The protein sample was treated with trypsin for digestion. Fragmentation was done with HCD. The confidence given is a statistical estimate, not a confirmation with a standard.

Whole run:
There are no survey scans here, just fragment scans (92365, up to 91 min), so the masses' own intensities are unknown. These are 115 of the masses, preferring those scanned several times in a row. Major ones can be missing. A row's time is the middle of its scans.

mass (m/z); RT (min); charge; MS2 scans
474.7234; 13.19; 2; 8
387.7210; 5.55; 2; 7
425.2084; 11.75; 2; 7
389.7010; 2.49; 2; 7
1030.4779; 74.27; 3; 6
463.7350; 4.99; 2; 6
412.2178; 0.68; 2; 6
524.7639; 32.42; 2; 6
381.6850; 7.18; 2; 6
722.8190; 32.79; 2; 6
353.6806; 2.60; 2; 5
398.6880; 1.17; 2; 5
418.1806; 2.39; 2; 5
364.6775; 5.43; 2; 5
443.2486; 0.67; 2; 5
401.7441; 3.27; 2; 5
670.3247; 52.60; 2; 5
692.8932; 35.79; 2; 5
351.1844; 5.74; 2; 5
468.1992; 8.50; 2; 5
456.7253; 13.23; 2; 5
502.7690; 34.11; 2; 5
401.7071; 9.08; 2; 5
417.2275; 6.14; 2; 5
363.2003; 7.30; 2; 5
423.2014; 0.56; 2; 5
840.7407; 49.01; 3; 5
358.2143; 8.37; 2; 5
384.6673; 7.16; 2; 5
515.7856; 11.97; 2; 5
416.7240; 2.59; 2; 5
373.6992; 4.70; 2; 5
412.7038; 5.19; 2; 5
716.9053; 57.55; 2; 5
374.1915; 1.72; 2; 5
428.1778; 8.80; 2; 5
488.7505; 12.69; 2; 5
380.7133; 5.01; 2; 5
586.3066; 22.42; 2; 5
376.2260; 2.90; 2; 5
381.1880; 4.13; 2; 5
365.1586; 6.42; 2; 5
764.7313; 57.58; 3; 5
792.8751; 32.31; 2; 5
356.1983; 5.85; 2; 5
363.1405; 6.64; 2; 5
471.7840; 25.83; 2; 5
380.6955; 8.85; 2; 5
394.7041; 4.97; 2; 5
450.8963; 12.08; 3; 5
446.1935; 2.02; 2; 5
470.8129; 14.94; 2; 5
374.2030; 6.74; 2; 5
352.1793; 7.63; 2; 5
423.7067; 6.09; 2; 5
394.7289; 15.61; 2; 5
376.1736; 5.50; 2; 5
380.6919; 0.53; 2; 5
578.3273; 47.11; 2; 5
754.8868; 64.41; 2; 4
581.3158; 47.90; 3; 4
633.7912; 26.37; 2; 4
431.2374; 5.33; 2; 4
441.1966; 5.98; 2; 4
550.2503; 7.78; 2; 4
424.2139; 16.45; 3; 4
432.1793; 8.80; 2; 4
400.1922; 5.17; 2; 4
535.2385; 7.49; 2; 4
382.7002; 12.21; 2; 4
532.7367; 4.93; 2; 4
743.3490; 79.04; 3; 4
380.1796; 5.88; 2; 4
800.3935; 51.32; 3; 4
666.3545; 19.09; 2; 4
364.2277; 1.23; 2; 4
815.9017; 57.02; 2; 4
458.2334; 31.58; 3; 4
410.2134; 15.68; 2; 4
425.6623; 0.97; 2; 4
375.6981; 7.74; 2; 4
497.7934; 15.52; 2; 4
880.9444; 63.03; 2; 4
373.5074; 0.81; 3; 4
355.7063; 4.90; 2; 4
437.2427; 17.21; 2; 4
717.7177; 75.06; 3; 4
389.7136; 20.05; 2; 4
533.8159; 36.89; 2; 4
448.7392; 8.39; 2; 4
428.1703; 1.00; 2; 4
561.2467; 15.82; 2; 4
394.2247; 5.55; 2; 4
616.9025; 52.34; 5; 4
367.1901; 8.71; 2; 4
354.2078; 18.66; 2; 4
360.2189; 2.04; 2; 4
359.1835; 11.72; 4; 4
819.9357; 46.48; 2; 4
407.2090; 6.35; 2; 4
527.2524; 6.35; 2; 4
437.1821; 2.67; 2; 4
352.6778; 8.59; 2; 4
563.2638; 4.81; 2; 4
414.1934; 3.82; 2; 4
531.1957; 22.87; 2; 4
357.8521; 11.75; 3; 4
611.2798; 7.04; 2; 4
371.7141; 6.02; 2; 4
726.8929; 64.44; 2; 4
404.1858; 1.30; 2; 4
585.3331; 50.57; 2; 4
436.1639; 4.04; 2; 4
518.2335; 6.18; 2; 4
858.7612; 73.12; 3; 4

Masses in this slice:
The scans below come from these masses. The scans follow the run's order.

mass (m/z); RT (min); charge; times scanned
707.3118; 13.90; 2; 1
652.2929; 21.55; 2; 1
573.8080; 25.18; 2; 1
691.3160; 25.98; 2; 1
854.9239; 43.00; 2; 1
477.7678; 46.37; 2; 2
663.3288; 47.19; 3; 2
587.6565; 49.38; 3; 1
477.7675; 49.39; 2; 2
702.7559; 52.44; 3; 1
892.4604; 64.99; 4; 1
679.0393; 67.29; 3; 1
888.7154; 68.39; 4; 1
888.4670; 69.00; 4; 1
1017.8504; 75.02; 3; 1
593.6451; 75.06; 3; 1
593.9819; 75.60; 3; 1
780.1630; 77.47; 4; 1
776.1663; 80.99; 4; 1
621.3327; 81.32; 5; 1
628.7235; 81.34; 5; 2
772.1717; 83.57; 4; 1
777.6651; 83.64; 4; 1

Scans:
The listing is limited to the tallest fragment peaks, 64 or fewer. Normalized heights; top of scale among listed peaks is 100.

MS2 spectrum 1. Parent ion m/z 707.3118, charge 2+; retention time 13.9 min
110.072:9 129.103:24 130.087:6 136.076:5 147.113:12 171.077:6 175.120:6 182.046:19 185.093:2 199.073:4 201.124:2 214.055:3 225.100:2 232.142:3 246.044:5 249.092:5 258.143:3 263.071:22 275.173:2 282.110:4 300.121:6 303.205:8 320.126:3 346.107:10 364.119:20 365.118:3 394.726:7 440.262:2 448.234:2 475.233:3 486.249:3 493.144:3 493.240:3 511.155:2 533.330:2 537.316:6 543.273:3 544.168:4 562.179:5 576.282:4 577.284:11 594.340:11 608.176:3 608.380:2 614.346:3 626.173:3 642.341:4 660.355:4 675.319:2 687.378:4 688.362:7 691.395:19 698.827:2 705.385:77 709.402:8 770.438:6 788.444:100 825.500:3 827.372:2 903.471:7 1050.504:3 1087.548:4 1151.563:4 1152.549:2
Sequences that fit: {"DM(ox)TM(ox)DPPGPHGVK": "99%"}
Fragment annotation:
ion	m/z
imm H	110.072
y1-H2O	129.103
y1-NH3	130.087
y1	147.113
b2-CH4SO	199.073
internal-M(ox)T	249.092
b2	263.071
b3-CH4SO	300.121
y3	303.205
b3-H2O	346.107
b3	364.119
y8++	394.726
y4	440.262
internal-PPGPH	486.249
b4-H2O	493.144
b4	511.155
y5	537.316
internal-PPGPHG	543.273
y11++	576.282
y6	594.340
b5-H2O	608.176
precursor-CH4SO++	675.319
y7	691.395
y8	788.444
y9	903.471
y10	1050.504
y11	1151.563

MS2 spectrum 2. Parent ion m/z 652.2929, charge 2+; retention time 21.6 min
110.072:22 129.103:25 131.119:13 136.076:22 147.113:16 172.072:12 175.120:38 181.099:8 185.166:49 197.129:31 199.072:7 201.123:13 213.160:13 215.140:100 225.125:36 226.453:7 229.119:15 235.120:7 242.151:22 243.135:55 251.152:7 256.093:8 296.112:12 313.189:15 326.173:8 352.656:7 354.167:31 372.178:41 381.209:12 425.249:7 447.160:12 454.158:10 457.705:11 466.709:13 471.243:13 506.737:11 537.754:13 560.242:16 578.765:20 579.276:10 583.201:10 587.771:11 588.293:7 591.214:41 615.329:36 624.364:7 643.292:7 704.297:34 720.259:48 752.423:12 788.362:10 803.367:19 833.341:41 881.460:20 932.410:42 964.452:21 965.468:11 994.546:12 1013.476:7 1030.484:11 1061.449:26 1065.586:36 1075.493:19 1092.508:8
Sequences that fit: unassigned

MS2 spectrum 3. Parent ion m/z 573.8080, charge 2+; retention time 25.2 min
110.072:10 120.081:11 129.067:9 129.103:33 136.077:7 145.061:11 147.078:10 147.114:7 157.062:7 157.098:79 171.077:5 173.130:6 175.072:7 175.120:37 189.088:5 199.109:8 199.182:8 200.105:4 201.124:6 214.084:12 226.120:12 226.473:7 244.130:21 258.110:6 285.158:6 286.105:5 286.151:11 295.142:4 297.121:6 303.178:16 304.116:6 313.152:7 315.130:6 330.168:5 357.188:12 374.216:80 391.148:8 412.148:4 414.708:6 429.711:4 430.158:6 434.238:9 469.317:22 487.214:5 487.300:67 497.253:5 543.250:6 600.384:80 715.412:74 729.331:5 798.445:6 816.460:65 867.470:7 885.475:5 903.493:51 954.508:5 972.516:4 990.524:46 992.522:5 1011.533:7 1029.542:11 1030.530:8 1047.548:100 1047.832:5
Sequences that fit: {"VGSSTDLIAQR": "99%"}
Fragment annotation:
ion	m/z
a2	129.103
internal-GS	145.061
internal-SS-CO	147.078
internal-SS-H2O	157.062
b2	157.098
internal-ST-H2O	171.077
internal-SS	175.072
y1	175.120
internal-ST	189.088
internal-AQ	200.105
b3-H2O	226.120
b3	244.130
internal-STD-H2O	286.105
y2-NH3	286.151
y2	303.178
internal-STD	304.116
b4-H2O	313.152
internal-TDL	330.168
y3-NH3	357.188
y3	374.216
internal-SSTD	391.148
y4	487.300
y5	600.384
y6	715.412
y7-H2O	798.445
y7	816.460
y8-H2O	885.475
y8	903.493
y9	990.524
y10-H2O	1029.542
y10	1047.548

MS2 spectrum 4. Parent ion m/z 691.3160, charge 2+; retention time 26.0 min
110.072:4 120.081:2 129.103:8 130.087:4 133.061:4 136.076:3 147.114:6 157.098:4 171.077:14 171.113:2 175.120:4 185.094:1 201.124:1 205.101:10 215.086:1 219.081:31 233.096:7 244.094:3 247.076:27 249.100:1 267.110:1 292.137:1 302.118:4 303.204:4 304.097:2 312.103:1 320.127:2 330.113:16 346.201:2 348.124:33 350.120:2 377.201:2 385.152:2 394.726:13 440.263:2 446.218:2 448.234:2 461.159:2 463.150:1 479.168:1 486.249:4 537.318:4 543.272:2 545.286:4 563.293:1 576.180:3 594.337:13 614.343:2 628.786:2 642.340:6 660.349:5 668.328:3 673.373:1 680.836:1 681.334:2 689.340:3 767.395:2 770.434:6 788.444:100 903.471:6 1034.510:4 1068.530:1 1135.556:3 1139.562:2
Compared with scan 1, the neutral mass is about 31.99 Da lighter. Recurring here: that scan's y1, y3, y4, y5, y6, y8, y8++ and y9. Shifted by that mass: that scan's b4 to 479.168.
Sequences that fit: {"DMTMDPPGPHGVK": "99%"}
Fragment annotation:
ion	m/z
imm H	110.072
y1-H2O	129.103
y1-NH3	130.087
y1	147.114
internal-GV	157.098
internal-MT-CO	205.101
internal-MT-H2O	215.086
a2	219.081
internal-MT	233.096
b2	247.076
y3	303.204
a3	320.127
b3-H2O	330.113
y7++	346.201
b3	348.124
y8++	394.726
y4	440.263
internal-PGPHG	446.218
b4-H2O	461.159
b4	479.168
internal-PPGPH	486.249
y5	537.318
internal-PPGPHG	543.272
internal-PGPHGV	545.286
b5-H2O	576.180
y6	594.337
y8	788.444
y9	903.471
y10	1034.510
y11	1135.556

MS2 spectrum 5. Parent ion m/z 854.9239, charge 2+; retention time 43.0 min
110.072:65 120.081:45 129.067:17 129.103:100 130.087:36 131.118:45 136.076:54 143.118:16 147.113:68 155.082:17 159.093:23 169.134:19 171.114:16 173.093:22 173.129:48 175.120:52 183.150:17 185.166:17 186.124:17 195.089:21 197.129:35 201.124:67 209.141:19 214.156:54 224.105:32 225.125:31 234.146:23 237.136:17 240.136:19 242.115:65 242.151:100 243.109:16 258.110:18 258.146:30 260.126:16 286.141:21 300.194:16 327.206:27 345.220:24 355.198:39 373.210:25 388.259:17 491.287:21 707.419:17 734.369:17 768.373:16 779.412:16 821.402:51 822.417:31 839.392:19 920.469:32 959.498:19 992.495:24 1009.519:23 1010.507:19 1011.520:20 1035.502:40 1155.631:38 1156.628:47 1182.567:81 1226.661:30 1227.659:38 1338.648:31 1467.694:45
Sequences that fit: {"IQEGVFDVSNESSGIK": "99%"}
Fragment annotation:
ion	m/z
imm F	120.081
y1-H2O	129.103
y1-NH3	130.087
y1	147.113
a2	214.156
b2-NH3	225.125
internal-SGI-H2O	240.136
b2	242.151
internal-SGI	258.146
internal-EGV	286.141
y3-NH3	300.194
y5	491.287
y7	734.369
y8	821.402
y9	920.469
y10	1035.502
y11	1182.567
y13	1338.648
y14	1467.694

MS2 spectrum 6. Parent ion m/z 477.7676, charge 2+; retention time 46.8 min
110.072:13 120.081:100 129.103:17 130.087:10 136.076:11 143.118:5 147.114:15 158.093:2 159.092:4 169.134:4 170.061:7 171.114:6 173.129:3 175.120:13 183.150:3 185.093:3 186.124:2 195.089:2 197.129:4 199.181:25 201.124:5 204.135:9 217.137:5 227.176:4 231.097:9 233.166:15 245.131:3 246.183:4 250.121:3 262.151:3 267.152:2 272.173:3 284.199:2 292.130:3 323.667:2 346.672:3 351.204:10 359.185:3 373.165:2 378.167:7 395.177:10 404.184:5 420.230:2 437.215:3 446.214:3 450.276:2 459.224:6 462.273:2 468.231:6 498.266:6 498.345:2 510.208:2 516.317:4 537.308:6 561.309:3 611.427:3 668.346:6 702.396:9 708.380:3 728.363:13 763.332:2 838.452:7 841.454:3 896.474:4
Sequences that fit: {"ILTEFFGK": "70%", "IITEFFGK": "30%"}
I/L variants: identical fragment masses.
Fragment annotation (first sequence):
ion	m/z
imm F	120.081
y1-H2O	129.103
y1-NH3	130.087
y1	147.114
y2-H2O	186.124
a2	199.181
y2	204.135
b2	227.176
internal-TE	231.097
y3	351.204
internal-TEF	378.167
y6	728.363
y7	841.454
Another precursor seems to contribute: LGLMSGFVK, charge 2, m/z 476.27; its peaks: b2 171.114, y2 246.183, b3 284.199, y4 450.276, y5 537.308, y6 668.346, y8 838.452

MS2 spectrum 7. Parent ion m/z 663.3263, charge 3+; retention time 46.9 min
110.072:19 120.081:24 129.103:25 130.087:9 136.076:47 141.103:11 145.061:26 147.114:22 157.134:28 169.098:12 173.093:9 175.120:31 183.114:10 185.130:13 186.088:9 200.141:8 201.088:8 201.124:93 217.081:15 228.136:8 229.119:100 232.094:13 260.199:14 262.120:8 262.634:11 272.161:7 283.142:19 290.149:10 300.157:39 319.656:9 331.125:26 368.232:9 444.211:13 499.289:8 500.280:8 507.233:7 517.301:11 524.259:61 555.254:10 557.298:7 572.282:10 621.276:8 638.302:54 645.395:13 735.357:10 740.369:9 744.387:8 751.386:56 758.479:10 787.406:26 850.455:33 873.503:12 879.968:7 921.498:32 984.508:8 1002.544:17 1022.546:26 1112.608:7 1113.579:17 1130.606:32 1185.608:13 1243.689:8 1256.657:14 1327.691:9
Sequences that fit: {"SGSPANFAAYTAVLNPHDR": "99%"}
Fragment annotation:
ion	m/z
imm H	110.072
imm F	120.081
imm Y	136.076
b2	145.061
y1	175.120
b3	232.094
y4++	262.634
internal-TAV	272.161
internal-PAN	283.142
y2	290.149
y5++	319.656
y4-NH3	507.233
y4	524.259
internal-PANFAA	572.282
y5-NH3	621.276
y5	638.302
y6	751.386
y7	850.455
y8	921.498
y9	1022.546
y10	1185.608
y11	1256.657
y12	1327.691

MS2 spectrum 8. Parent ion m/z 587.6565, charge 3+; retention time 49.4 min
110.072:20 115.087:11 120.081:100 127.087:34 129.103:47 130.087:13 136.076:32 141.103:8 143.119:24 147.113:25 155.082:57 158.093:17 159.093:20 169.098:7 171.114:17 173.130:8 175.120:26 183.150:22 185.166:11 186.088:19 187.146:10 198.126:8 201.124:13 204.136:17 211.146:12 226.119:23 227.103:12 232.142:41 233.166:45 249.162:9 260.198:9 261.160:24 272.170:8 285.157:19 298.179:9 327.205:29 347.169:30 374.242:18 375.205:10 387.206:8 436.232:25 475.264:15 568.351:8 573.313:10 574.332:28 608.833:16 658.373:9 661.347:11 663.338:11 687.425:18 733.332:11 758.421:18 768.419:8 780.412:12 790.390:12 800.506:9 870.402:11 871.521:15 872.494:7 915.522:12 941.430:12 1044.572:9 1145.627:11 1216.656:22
Sequences that fit: {"LFNAVATEDLIVKN(deam)GR": "99%"}
Fragment annotation:
ion	m/z
imm F	120.081
y1-NH3	158.093
y1	175.120
y2	232.142
a2	233.166
b2	261.160
internal-NAV	285.157
y3	347.169
b3	375.205
y4	475.264
y10++	573.313
y5	574.332
y11++	608.833
y12++	658.373
y6	687.425
y7	800.506
y8	915.522
y9	1044.572
y10	1145.627
y11	1216.656

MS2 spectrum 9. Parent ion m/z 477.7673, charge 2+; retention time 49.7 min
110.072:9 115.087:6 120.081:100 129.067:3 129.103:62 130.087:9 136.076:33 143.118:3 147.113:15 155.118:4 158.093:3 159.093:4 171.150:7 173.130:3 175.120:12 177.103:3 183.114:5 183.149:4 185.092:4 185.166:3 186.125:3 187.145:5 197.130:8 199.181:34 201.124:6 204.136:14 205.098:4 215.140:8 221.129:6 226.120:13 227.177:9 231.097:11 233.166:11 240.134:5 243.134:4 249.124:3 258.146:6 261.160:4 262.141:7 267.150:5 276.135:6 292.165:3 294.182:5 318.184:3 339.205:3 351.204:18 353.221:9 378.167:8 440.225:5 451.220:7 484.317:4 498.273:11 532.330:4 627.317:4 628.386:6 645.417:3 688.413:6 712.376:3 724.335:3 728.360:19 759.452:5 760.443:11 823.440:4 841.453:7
Sequences that fit: {"ILTEFFGK": "70%", "IITEFFGK": "30%"}
I/L variants: identical fragment masses.
Fragment annotation (first sequence):
ion	m/z
imm F	120.081
y1-H2O	129.103
y1-NH3	130.087
y1	147.113
y2-H2O	186.125
a2	199.181
y2	204.136
b2	227.177
y3	351.204
internal-TEF	378.167
y4	498.273
y5	627.317
y6	728.360
y7-H2O	823.440
y7	841.453

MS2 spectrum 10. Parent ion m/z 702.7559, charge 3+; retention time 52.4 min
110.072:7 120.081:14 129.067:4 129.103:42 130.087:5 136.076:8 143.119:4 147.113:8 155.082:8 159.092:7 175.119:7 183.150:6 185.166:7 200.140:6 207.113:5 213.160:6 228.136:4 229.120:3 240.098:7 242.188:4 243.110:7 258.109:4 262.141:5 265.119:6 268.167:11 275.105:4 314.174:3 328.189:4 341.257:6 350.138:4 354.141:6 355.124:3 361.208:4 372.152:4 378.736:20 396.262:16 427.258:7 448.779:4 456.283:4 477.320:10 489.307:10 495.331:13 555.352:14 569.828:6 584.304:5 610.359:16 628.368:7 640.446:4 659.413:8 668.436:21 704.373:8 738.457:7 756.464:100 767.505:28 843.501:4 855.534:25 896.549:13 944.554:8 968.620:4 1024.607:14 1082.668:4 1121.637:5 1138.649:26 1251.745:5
Sequences that fit: {"KIVDVLVEQNIVPGIKVDK": "99%"}
Fragment annotation:
ion	m/z
y1-H2O	129.103
y1-NH3	130.087
y1	147.113
internal-PG	155.082
internal-IV-CO	185.166
internal-NI-CO	200.140
internal-IV	213.160
internal-NI	228.136
internal-VE	229.120
internal-EQ-H2O	240.098
b2	242.188
internal-QN	243.110
internal-EQ	258.109
y2	262.141
internal-PGI	268.167
internal-VDV	314.174
internal-IVD	328.189
b3	341.257
internal-EQN-H2O	354.141
y3	361.208
internal-EQN	372.152
y7++	378.736
internal-PGIK	396.262
internal-IVDV	427.258
b8++	448.779
b4	456.283
y4	489.307
internal-PGIKV	495.331
b5	555.352
b10++	569.828
internal-PGIKVD	610.359
a6	640.446
y6	659.413
b6	668.436
y7-H2O	738.457
y7	756.464
b7	767.505
y8	855.534
b8	896.549
y9	968.620
b9	1024.607
y10	1082.668
b10	1138.649
b11	1251.745

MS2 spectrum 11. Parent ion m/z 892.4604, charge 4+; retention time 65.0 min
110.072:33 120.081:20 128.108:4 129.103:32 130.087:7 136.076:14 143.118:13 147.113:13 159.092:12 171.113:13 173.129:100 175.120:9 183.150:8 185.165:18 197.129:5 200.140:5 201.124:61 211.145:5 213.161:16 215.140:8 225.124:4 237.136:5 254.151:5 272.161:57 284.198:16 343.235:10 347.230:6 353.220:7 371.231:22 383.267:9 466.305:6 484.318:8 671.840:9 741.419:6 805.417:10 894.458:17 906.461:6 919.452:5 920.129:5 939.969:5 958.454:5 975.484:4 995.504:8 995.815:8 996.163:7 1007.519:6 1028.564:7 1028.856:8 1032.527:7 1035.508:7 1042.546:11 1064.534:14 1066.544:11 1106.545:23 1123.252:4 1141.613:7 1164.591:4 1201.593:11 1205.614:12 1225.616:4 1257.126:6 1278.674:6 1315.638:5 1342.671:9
Sequences that fit: {"TVAVIVLDGWGEAKPNEFNAIHVAETPVM(ox)DSLK": "99%"}
Fragment annotation:
ion	m/z
imm H	110.072
imm F	120.081
y1-H2O	129.103
y1-NH3	130.087
internal-VA-CO	143.118
y1	147.113
imm W	159.092
internal-VA	171.113
a2	173.129
internal-VI-CO	185.165
internal-PV	197.129
internal-AK	200.140
b2	201.124
internal-VI	213.161
internal-HV	237.136
b3-H2O	254.151
b3	272.161
internal-AVI	284.198
a4	343.235
y3	347.230
b4-H2O	353.220
b4	371.231
internal-VAVI	383.267
b5-H2O	466.305
b5	484.318
y12++	671.840
y7-CH4SO	741.419
y7	805.417
y16++	894.458
y8	906.461
y25+++	919.452
y19-CH4SO++	1032.527
y9	1035.508
y10-CH4SO	1042.546
y19++	1064.534
y10	1106.545
y11-CH4SO	1141.613
y11	1205.614
y23++	1257.126
y12-CH4SO	1278.674
y12	1342.671

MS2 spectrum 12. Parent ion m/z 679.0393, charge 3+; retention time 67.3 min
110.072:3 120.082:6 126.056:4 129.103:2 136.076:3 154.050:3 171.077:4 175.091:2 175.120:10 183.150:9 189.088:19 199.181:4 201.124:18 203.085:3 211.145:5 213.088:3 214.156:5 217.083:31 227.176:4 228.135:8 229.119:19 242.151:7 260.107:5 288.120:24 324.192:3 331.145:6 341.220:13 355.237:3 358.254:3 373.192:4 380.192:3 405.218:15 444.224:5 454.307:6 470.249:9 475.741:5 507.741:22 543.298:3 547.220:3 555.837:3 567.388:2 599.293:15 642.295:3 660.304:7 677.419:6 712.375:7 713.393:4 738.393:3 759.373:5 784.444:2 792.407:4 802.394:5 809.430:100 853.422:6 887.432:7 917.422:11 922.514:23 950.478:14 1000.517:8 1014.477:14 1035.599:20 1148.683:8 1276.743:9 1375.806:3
Sequences that fit: {"SEAMQLVQIIIPIESAHR": "99%"}
Fragment annotation:
ion	m/z
imm H	110.072
internal-AM-CO	175.091
y1	175.120
internal-IP-CO	183.150
a2	189.088
internal-II-CO	199.181
internal-AM	203.085
internal-IP	211.145
internal-QL-CO	214.156
b2	217.083
internal-II	227.176
internal-VQ	228.135
internal-QL	242.151
internal-MQ	260.107
b3	288.120
internal-AMQ	331.145
internal-QLV	341.220
internal-QII	355.237
internal-MQL	373.192
y7++	405.218
internal-LVQI	454.307
y4	470.249
b5	547.220
y5	599.293
b6-H2O	642.295
b6	660.304
y6	712.375
b7	759.373
y7-NH3	792.407
y7	809.430
b8	887.432
y8	922.514
b9	1000.517
y9	1035.599
y10	1148.683
y11	1276.743
y12	1375.806

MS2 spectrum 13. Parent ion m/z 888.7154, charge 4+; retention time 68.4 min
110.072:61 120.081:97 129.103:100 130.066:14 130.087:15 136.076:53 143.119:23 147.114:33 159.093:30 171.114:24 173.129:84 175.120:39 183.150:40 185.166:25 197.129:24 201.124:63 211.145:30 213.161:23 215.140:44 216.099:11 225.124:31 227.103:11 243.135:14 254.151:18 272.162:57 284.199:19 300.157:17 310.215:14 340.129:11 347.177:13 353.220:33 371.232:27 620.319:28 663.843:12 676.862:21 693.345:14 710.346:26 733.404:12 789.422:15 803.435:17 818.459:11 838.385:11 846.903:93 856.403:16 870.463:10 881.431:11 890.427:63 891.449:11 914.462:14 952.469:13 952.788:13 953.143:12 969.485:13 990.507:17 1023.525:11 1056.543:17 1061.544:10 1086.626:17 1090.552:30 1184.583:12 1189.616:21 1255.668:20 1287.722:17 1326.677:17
Sequences that fit: {"TVAVIVLDGWGEAKPNEFNAIHVAETPVMDSLK with an M+1 precursor": "90%"}
Fragment annotation:
ion	m/z
imm H	110.072
imm F	120.081
y1-H2O	129.103
y1-NH3	130.087
y1	147.114
imm W	159.093
a2	173.129
b2	201.124
b3-H2O	254.151
b3	272.162
internal-AVI	284.199
internal-VAE	300.157
b4-H2O	353.220
b4	371.232
y12++	663.843
y7	789.422
y26+++	952.469
b20++	1056.543
y10	1090.552
y11	1189.616
y12	1326.677

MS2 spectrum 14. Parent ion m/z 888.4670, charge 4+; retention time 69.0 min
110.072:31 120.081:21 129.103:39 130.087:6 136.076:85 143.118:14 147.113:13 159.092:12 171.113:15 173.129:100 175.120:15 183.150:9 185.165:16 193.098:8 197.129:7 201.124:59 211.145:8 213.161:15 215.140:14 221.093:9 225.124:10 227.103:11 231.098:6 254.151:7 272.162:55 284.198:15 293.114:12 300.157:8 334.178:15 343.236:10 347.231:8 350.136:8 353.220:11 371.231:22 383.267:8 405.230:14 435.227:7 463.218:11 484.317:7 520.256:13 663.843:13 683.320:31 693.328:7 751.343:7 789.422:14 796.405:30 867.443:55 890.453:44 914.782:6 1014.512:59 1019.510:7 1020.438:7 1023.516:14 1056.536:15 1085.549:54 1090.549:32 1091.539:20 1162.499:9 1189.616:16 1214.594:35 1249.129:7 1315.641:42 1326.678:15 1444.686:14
Relative to scan 11, the neutral mass is about 15.97 Da lighter. The peaks in common include scan 11's b2, b3, b4, b5, y1 and y3. Moved by the same mass, divided by the ion's charge: scan 11's y10 to 1090.549, y11 to 1189.616, y12 to 1326.678, y12++ to 663.843, y23++ to 1249.129.
Sequences that fit: {"TVAVIVLDGWGEAKPNEFNAIHVAETPVMDSLK": "90%"}
Fragment annotation:
ion	m/z
imm H	110.072
imm F	120.081
y1-H2O	129.103
y1-NH3	130.087
y1	147.113
imm W	159.092
a2	173.129
b2	201.124
b3-H2O	254.151
b3	272.162
internal-AVI	284.198
internal-VAE	300.157
a4	343.236
y3	347.231
b4-H2O	353.220
b4	371.231
internal-VAVI	383.267
b5	484.317
y12++	663.843
y7	789.422
y9	1019.510
b20++	1056.536
y10	1090.549
y11	1189.616
y23++	1249.129
y12	1326.678
Another precursor seems to contribute: LGYETEAFAIYDVMR, charge 2, m/z 889.43; its peaks: b2 171.113, y1 175.120, b3 334.178, y3 405.230, b4 463.218, y4 520.256, y5 683.320, y6 796.405, y7 867.443, y8 1014.512, y9 1085.549, y10 1214.594, y11 1315.641, y12 1444.686

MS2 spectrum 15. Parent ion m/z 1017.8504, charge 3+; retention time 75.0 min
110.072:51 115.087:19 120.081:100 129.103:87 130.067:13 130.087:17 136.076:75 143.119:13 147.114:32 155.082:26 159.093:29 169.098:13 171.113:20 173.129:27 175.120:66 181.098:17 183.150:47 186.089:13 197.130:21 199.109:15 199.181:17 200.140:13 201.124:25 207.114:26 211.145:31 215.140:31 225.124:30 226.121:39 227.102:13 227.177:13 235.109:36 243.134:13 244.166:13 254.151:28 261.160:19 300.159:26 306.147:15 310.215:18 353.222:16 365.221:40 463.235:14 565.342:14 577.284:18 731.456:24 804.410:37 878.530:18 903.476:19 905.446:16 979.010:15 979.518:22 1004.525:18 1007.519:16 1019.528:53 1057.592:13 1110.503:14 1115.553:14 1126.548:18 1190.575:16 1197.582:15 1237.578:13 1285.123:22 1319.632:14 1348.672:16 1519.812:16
Sequences that fit: {"AYLPTLYSEGPPGADPEHVLLIEIDEGR": "90%"}
Fragment annotation:
ion	m/z
imm H	110.072
imm Y	136.076
y1	175.120
y3++	181.098
a2	207.114
internal-PGA	226.121
b2	235.109
internal-PEHV	463.235
y18++	979.010
y18++ iso1	979.518
y19++	1007.519
y9	1057.592
y21++	1115.553
y13	1519.812

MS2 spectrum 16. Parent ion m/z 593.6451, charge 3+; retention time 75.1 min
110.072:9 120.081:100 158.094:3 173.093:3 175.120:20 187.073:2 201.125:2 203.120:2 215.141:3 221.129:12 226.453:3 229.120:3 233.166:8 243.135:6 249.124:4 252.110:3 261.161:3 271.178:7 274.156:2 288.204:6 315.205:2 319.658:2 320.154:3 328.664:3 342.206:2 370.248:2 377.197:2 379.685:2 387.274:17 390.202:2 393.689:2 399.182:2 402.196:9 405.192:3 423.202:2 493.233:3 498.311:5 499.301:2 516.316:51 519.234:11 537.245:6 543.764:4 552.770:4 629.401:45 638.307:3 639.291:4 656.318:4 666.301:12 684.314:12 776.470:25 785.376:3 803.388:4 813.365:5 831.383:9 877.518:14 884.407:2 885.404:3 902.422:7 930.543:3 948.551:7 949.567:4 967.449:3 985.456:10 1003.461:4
Sequences that fit: {"EGVHNFFATFIEVLR": "99%"}
Fragment annotation:
ion	m/z
imm H	110.072
imm F	120.081
y1-NH3	158.094
internal-AT	173.093
y1	175.120
b2	187.073
internal-EV-CO	201.125
internal-IE-CO	215.141
internal-TF-CO	221.129
internal-EV	229.120
internal-FI-CO	233.166
internal-IE	243.135
internal-TF	249.124
internal-HN	252.110
internal-FI	261.161
y2-NH3	271.178
y2	288.204
y5++	315.205
internal-IEV	342.206
y3-NH3	370.248
y3	387.274
internal-FIE	390.202
internal-HNF	399.182
b4-H2O	405.192
b4	423.202
b9-H2O++	493.233
y4-H2O	498.311
y4	516.316
b5-H2O	519.234
b5	537.245
y5	629.401
a6	656.318
b6-H2O	666.301
b6	684.314
y6	776.470
a7	803.388
b7-H2O	813.365
b7	831.383
y7	877.518
b8-H2O	884.407
b8	902.422
y8-H2O	930.543
y8	948.551
b9-H2O	985.456
b9	1003.461

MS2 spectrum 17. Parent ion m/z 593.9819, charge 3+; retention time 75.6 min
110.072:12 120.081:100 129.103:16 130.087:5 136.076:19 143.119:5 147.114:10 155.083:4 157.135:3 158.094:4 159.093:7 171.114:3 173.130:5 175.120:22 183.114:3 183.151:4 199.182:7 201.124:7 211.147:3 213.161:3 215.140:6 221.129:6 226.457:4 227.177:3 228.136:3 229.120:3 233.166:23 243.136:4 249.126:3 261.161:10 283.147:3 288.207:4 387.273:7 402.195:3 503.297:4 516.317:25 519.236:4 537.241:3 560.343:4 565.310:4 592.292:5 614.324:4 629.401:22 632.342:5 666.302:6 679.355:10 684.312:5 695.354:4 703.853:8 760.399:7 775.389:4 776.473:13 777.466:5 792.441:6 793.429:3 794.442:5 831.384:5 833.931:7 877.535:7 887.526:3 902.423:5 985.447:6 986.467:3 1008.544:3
Sequences that fit: {"EGVHNFFATFIEVLR with an M+1 precursor": "99%"}
Fragment annotation:
ion	m/z
imm H	110.072
imm F	120.081
y1-NH3	158.094
y1	175.120
internal-EV-CO	201.124
internal-VL	213.161
internal-IE-CO	215.140
internal-TF-CO	221.129
internal-EV	229.120
internal-FI-CO	233.166
internal-IE	243.136
internal-TF	249.126
internal-FI	261.161
y2	288.207
y3	387.273
y4	516.317
b5-H2O	519.236
b5	537.241
y5	629.401
b6-H2O	666.302
b6	684.312
y6	776.473
b7	831.384
b8	902.423
b9-H2O	985.447

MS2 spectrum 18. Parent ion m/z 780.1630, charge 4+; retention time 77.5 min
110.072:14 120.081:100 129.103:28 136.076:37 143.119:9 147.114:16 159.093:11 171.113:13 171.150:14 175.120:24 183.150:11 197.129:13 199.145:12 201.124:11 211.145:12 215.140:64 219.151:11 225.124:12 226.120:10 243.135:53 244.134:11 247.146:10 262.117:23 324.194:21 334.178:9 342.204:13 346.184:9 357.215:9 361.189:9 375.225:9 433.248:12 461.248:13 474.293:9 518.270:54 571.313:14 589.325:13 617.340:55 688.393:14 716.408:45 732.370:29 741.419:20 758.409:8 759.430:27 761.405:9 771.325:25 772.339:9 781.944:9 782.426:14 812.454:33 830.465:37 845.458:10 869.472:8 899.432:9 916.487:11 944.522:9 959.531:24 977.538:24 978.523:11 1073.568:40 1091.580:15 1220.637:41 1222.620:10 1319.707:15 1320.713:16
Sequences that fit: {"VVM(ox)ASDLLALTM(ox)LKPPGEFGADIVVGSAQR": "90%"}
Fragment annotation:
ion	m/z
imm F	120.081
a2	171.150
y1	175.120
b2	199.145
internal-DLL	342.204
b3	346.184
y4	461.248
y5	518.270
y6	617.340
y7	716.408
b7	732.370
y22+++	758.409
y8-NH3	812.454
b8	845.458
b9	916.487
y9	944.522
b26-NH3++	1320.713

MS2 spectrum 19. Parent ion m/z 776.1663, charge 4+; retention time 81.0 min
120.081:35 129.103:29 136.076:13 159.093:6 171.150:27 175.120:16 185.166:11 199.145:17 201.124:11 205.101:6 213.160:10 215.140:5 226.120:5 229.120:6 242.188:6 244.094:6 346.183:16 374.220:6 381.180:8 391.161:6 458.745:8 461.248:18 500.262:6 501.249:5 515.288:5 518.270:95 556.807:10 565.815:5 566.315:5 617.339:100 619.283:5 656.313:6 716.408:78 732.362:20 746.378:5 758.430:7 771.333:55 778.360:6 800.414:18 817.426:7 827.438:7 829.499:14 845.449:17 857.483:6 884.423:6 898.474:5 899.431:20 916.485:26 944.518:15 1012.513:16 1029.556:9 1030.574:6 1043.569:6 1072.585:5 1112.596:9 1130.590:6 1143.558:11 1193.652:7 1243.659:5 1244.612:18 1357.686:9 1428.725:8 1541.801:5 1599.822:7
Relative to scan 18, this peptide measures about 15.99 Da lighter. Recurring here: scan 18's b8, b9, y1, y4, y5, y6, y7 and y9.
Sequences that fit: {"VVM(ox)ASDLLALTMLKPPGEFGADIVVGSAQR": "99%"}
Fragment annotation:
ion	m/z
imm F	120.081
a2	171.150
y1	175.120
internal-IV-CO	185.166
b2	199.145
internal-DL-CO	201.124
internal-IV	213.160
internal-LT	215.140
internal-DL	229.120
internal-LK	242.188
internal-GAD	244.094
b3	346.183
y3	374.220
internal-PPGE	381.180
internal-GEFG	391.161
y4	461.248
y5-H2O	500.262
y5-NH3	501.249
y5	518.270
y6	617.339
b6	619.283
y7	716.408
b7	732.362
y16++	800.414
b8-H2O	827.438
y8	829.499
b8	845.449
b9-H2O	898.474
b9	916.485
y9	944.518
y11	1072.585
b11-H2O	1112.596
b12-H2O	1243.659
y16	1599.822

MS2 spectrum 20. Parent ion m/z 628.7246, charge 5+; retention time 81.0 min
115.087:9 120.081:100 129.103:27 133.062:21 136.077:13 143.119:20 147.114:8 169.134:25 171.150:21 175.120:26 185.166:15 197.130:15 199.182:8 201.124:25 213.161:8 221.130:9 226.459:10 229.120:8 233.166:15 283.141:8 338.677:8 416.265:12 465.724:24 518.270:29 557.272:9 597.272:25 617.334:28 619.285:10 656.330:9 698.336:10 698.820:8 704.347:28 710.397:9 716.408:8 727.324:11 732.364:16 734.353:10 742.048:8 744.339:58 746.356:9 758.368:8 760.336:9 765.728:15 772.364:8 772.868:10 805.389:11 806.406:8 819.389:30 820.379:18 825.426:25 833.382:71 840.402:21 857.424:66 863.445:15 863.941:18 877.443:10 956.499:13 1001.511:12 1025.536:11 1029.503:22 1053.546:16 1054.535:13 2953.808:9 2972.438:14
Sequences that fit: {"VVM(ox)ASDLLALTMLKPPGEFGADIVVGSAQR with a potassium ion in place of a proton (+37.956 Da); the site is not settled": "40%"}
Fragment annotation:
ion	m/z
imm F	120.081
a2	171.150
y1	175.120
y5	518.270
y6	617.334
b6	619.285
y20+++	704.347
y7	716.408
b7	732.364
y21+++	742.048
y22+++	765.728
y16++	819.389

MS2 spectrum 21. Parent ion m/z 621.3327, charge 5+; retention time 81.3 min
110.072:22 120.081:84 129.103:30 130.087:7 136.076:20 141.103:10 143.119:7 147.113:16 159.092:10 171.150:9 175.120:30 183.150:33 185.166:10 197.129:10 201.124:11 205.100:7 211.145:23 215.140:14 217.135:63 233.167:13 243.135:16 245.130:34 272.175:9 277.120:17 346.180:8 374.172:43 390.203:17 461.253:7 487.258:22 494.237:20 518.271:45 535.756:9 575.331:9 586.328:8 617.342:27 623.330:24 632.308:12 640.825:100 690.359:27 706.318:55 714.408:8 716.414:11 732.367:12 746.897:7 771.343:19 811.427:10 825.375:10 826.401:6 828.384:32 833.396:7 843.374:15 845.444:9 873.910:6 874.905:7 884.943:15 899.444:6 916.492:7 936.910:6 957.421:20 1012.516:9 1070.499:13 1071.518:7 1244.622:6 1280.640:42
Sequences that fit: {"VVM(ox)ASDLLALTMLKPPGEFGADIVVGSAQR with an M+1 precursor": "90%"}
Fragment annotation:
ion	m/z
imm F	120.081
a2	171.150
y1	175.120
b3	346.180
y4	461.253
y5	518.271
y6	617.342
y7	716.414
b7	732.367
b8	845.444
b9	916.492

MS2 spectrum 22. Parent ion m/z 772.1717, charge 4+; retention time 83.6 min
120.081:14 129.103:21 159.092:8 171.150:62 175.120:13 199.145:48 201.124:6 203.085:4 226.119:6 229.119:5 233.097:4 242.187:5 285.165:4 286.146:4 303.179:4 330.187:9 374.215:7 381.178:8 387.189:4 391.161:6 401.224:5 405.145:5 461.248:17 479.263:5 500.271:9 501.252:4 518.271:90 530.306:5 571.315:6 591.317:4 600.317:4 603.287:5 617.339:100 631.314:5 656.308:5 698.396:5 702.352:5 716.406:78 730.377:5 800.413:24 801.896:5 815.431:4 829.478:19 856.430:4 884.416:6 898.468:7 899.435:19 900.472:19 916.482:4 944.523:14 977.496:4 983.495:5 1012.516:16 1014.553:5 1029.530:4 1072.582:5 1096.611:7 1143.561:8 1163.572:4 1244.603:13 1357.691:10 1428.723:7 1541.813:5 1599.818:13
Compared with scan 19, the neutral mass is about 15.98 Da lighter. Recurring here: scan 19's y4, y5, y6, y7, y9, y11, y16 and y16++.
Sequences that fit: {"VVMASDLLALTMLKPPGEFGADIVVGSAQR": "90%"}
Fragment annotation:
ion	m/z
imm F	120.081
a2	171.150
y1	175.120
b2	199.145
internal-DL-CO	201.124
internal-MA	203.085
internal-DL	229.119
internal-TM	233.097
internal-LK	242.187
y2	303.179
b3	330.187
y3	374.215
internal-PPGE	381.178
internal-ASDL	387.189
internal-GEFG	391.161
b4	401.224
internal-MASD	405.145
y4	461.248
y5	518.271
y6-NH3	600.317
b6	603.287
y6	617.339
y7-H2O	698.396
y7	716.406
y16++	800.413
y9	944.523
y11	1072.582
b11-H2O	1096.611
y16	1599.818

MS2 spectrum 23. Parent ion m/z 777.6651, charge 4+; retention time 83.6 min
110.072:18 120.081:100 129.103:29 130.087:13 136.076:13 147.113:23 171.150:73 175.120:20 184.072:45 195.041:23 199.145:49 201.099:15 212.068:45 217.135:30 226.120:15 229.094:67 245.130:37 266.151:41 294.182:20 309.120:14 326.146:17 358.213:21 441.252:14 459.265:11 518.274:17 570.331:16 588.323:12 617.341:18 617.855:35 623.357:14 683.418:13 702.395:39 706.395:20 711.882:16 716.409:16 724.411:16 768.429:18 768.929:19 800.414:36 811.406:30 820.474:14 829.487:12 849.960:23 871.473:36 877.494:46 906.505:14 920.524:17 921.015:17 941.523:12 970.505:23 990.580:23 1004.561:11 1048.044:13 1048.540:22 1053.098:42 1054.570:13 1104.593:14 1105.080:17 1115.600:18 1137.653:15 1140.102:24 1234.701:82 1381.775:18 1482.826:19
Sequences that fit: {"VVMASDLLALTMLKPPGEFGADIVVGSAQR, carrying a sodium ion in place of a proton (+21.982 Da) at an undetermined site": "40%"}
Fragment annotation:
ion	m/z
imm F	120.081
a2	171.150
y1	175.120
b2	199.145
internal-LTML	459.265
y5	518.274
y6	617.341
y7	716.409
y16++	811.406
y8	829.487
y28+++	970.505
y20++	1048.044
y20++ iso1	1048.540
y11-H2O	1054.570
y21++	1104.593
y22++	1140.102

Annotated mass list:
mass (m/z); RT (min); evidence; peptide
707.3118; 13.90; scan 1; DM(ox)TM(ox)DPPGPHGVK
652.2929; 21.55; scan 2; no label
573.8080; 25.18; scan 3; VGSSTDLIAQR
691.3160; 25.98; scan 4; DMTMDPPGPHGVK
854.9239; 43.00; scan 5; IQEGVFDVSNESSGIK
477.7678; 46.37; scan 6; ILTEFFGK (I or L uncertain)
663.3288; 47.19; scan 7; SGSPANFAAYTAVLNPHDR
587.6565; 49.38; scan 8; LFNAVATEDLIVKN(deam)GR
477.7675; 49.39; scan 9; ILTEFFGK (I or L uncertain)
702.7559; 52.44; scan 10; KIVDVLVEQNIVPGIKVDK
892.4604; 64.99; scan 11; TVAVIVLDGWGEAKPNEFNAIHVAETPVM(ox)DSLK
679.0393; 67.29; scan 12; SEAMQLVQIIIPIESAHR
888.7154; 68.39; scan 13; TVAVIVLDGWGEAKPNEFNAIHVAETPVMDSLK with an M+1 precursor
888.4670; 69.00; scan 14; TVAVIVLDGWGEAKPNEFNAIHVAETPVMDSLK
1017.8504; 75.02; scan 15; AYLPTLYSEGPPGADPEHVLLIEIDEGR
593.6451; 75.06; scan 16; EGVHNFFATFIEVLR
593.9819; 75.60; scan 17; EGVHNFFATFIEVLR with an M+1 precursor
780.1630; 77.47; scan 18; VVM(ox)ASDLLALTM(ox)LKPPGEFGADIVVGSAQR
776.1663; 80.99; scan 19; VVM(ox)ASDLLALTMLKPPGEFGADIVVGSAQR
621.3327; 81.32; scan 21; VVM(ox)ASDLLALTMLKPPGEFGADIVVGSAQR with an M+1 precursor
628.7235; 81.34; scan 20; VVM(ox)ASDLLALTMLKPPGEFGADIVVGSAQR with a potassium ion in place of a proton (+37.956 Da) (unlocalised) (only a guess)
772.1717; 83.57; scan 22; VVMASDLLALTMLKPPGEFGADIVVGSAQR
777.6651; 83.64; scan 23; VVMASDLLALTMLKPPGEFGADIVVGSAQR and a sodium ion in place of a proton (+21.982 Da), position not fixed by the fragments (only a guess)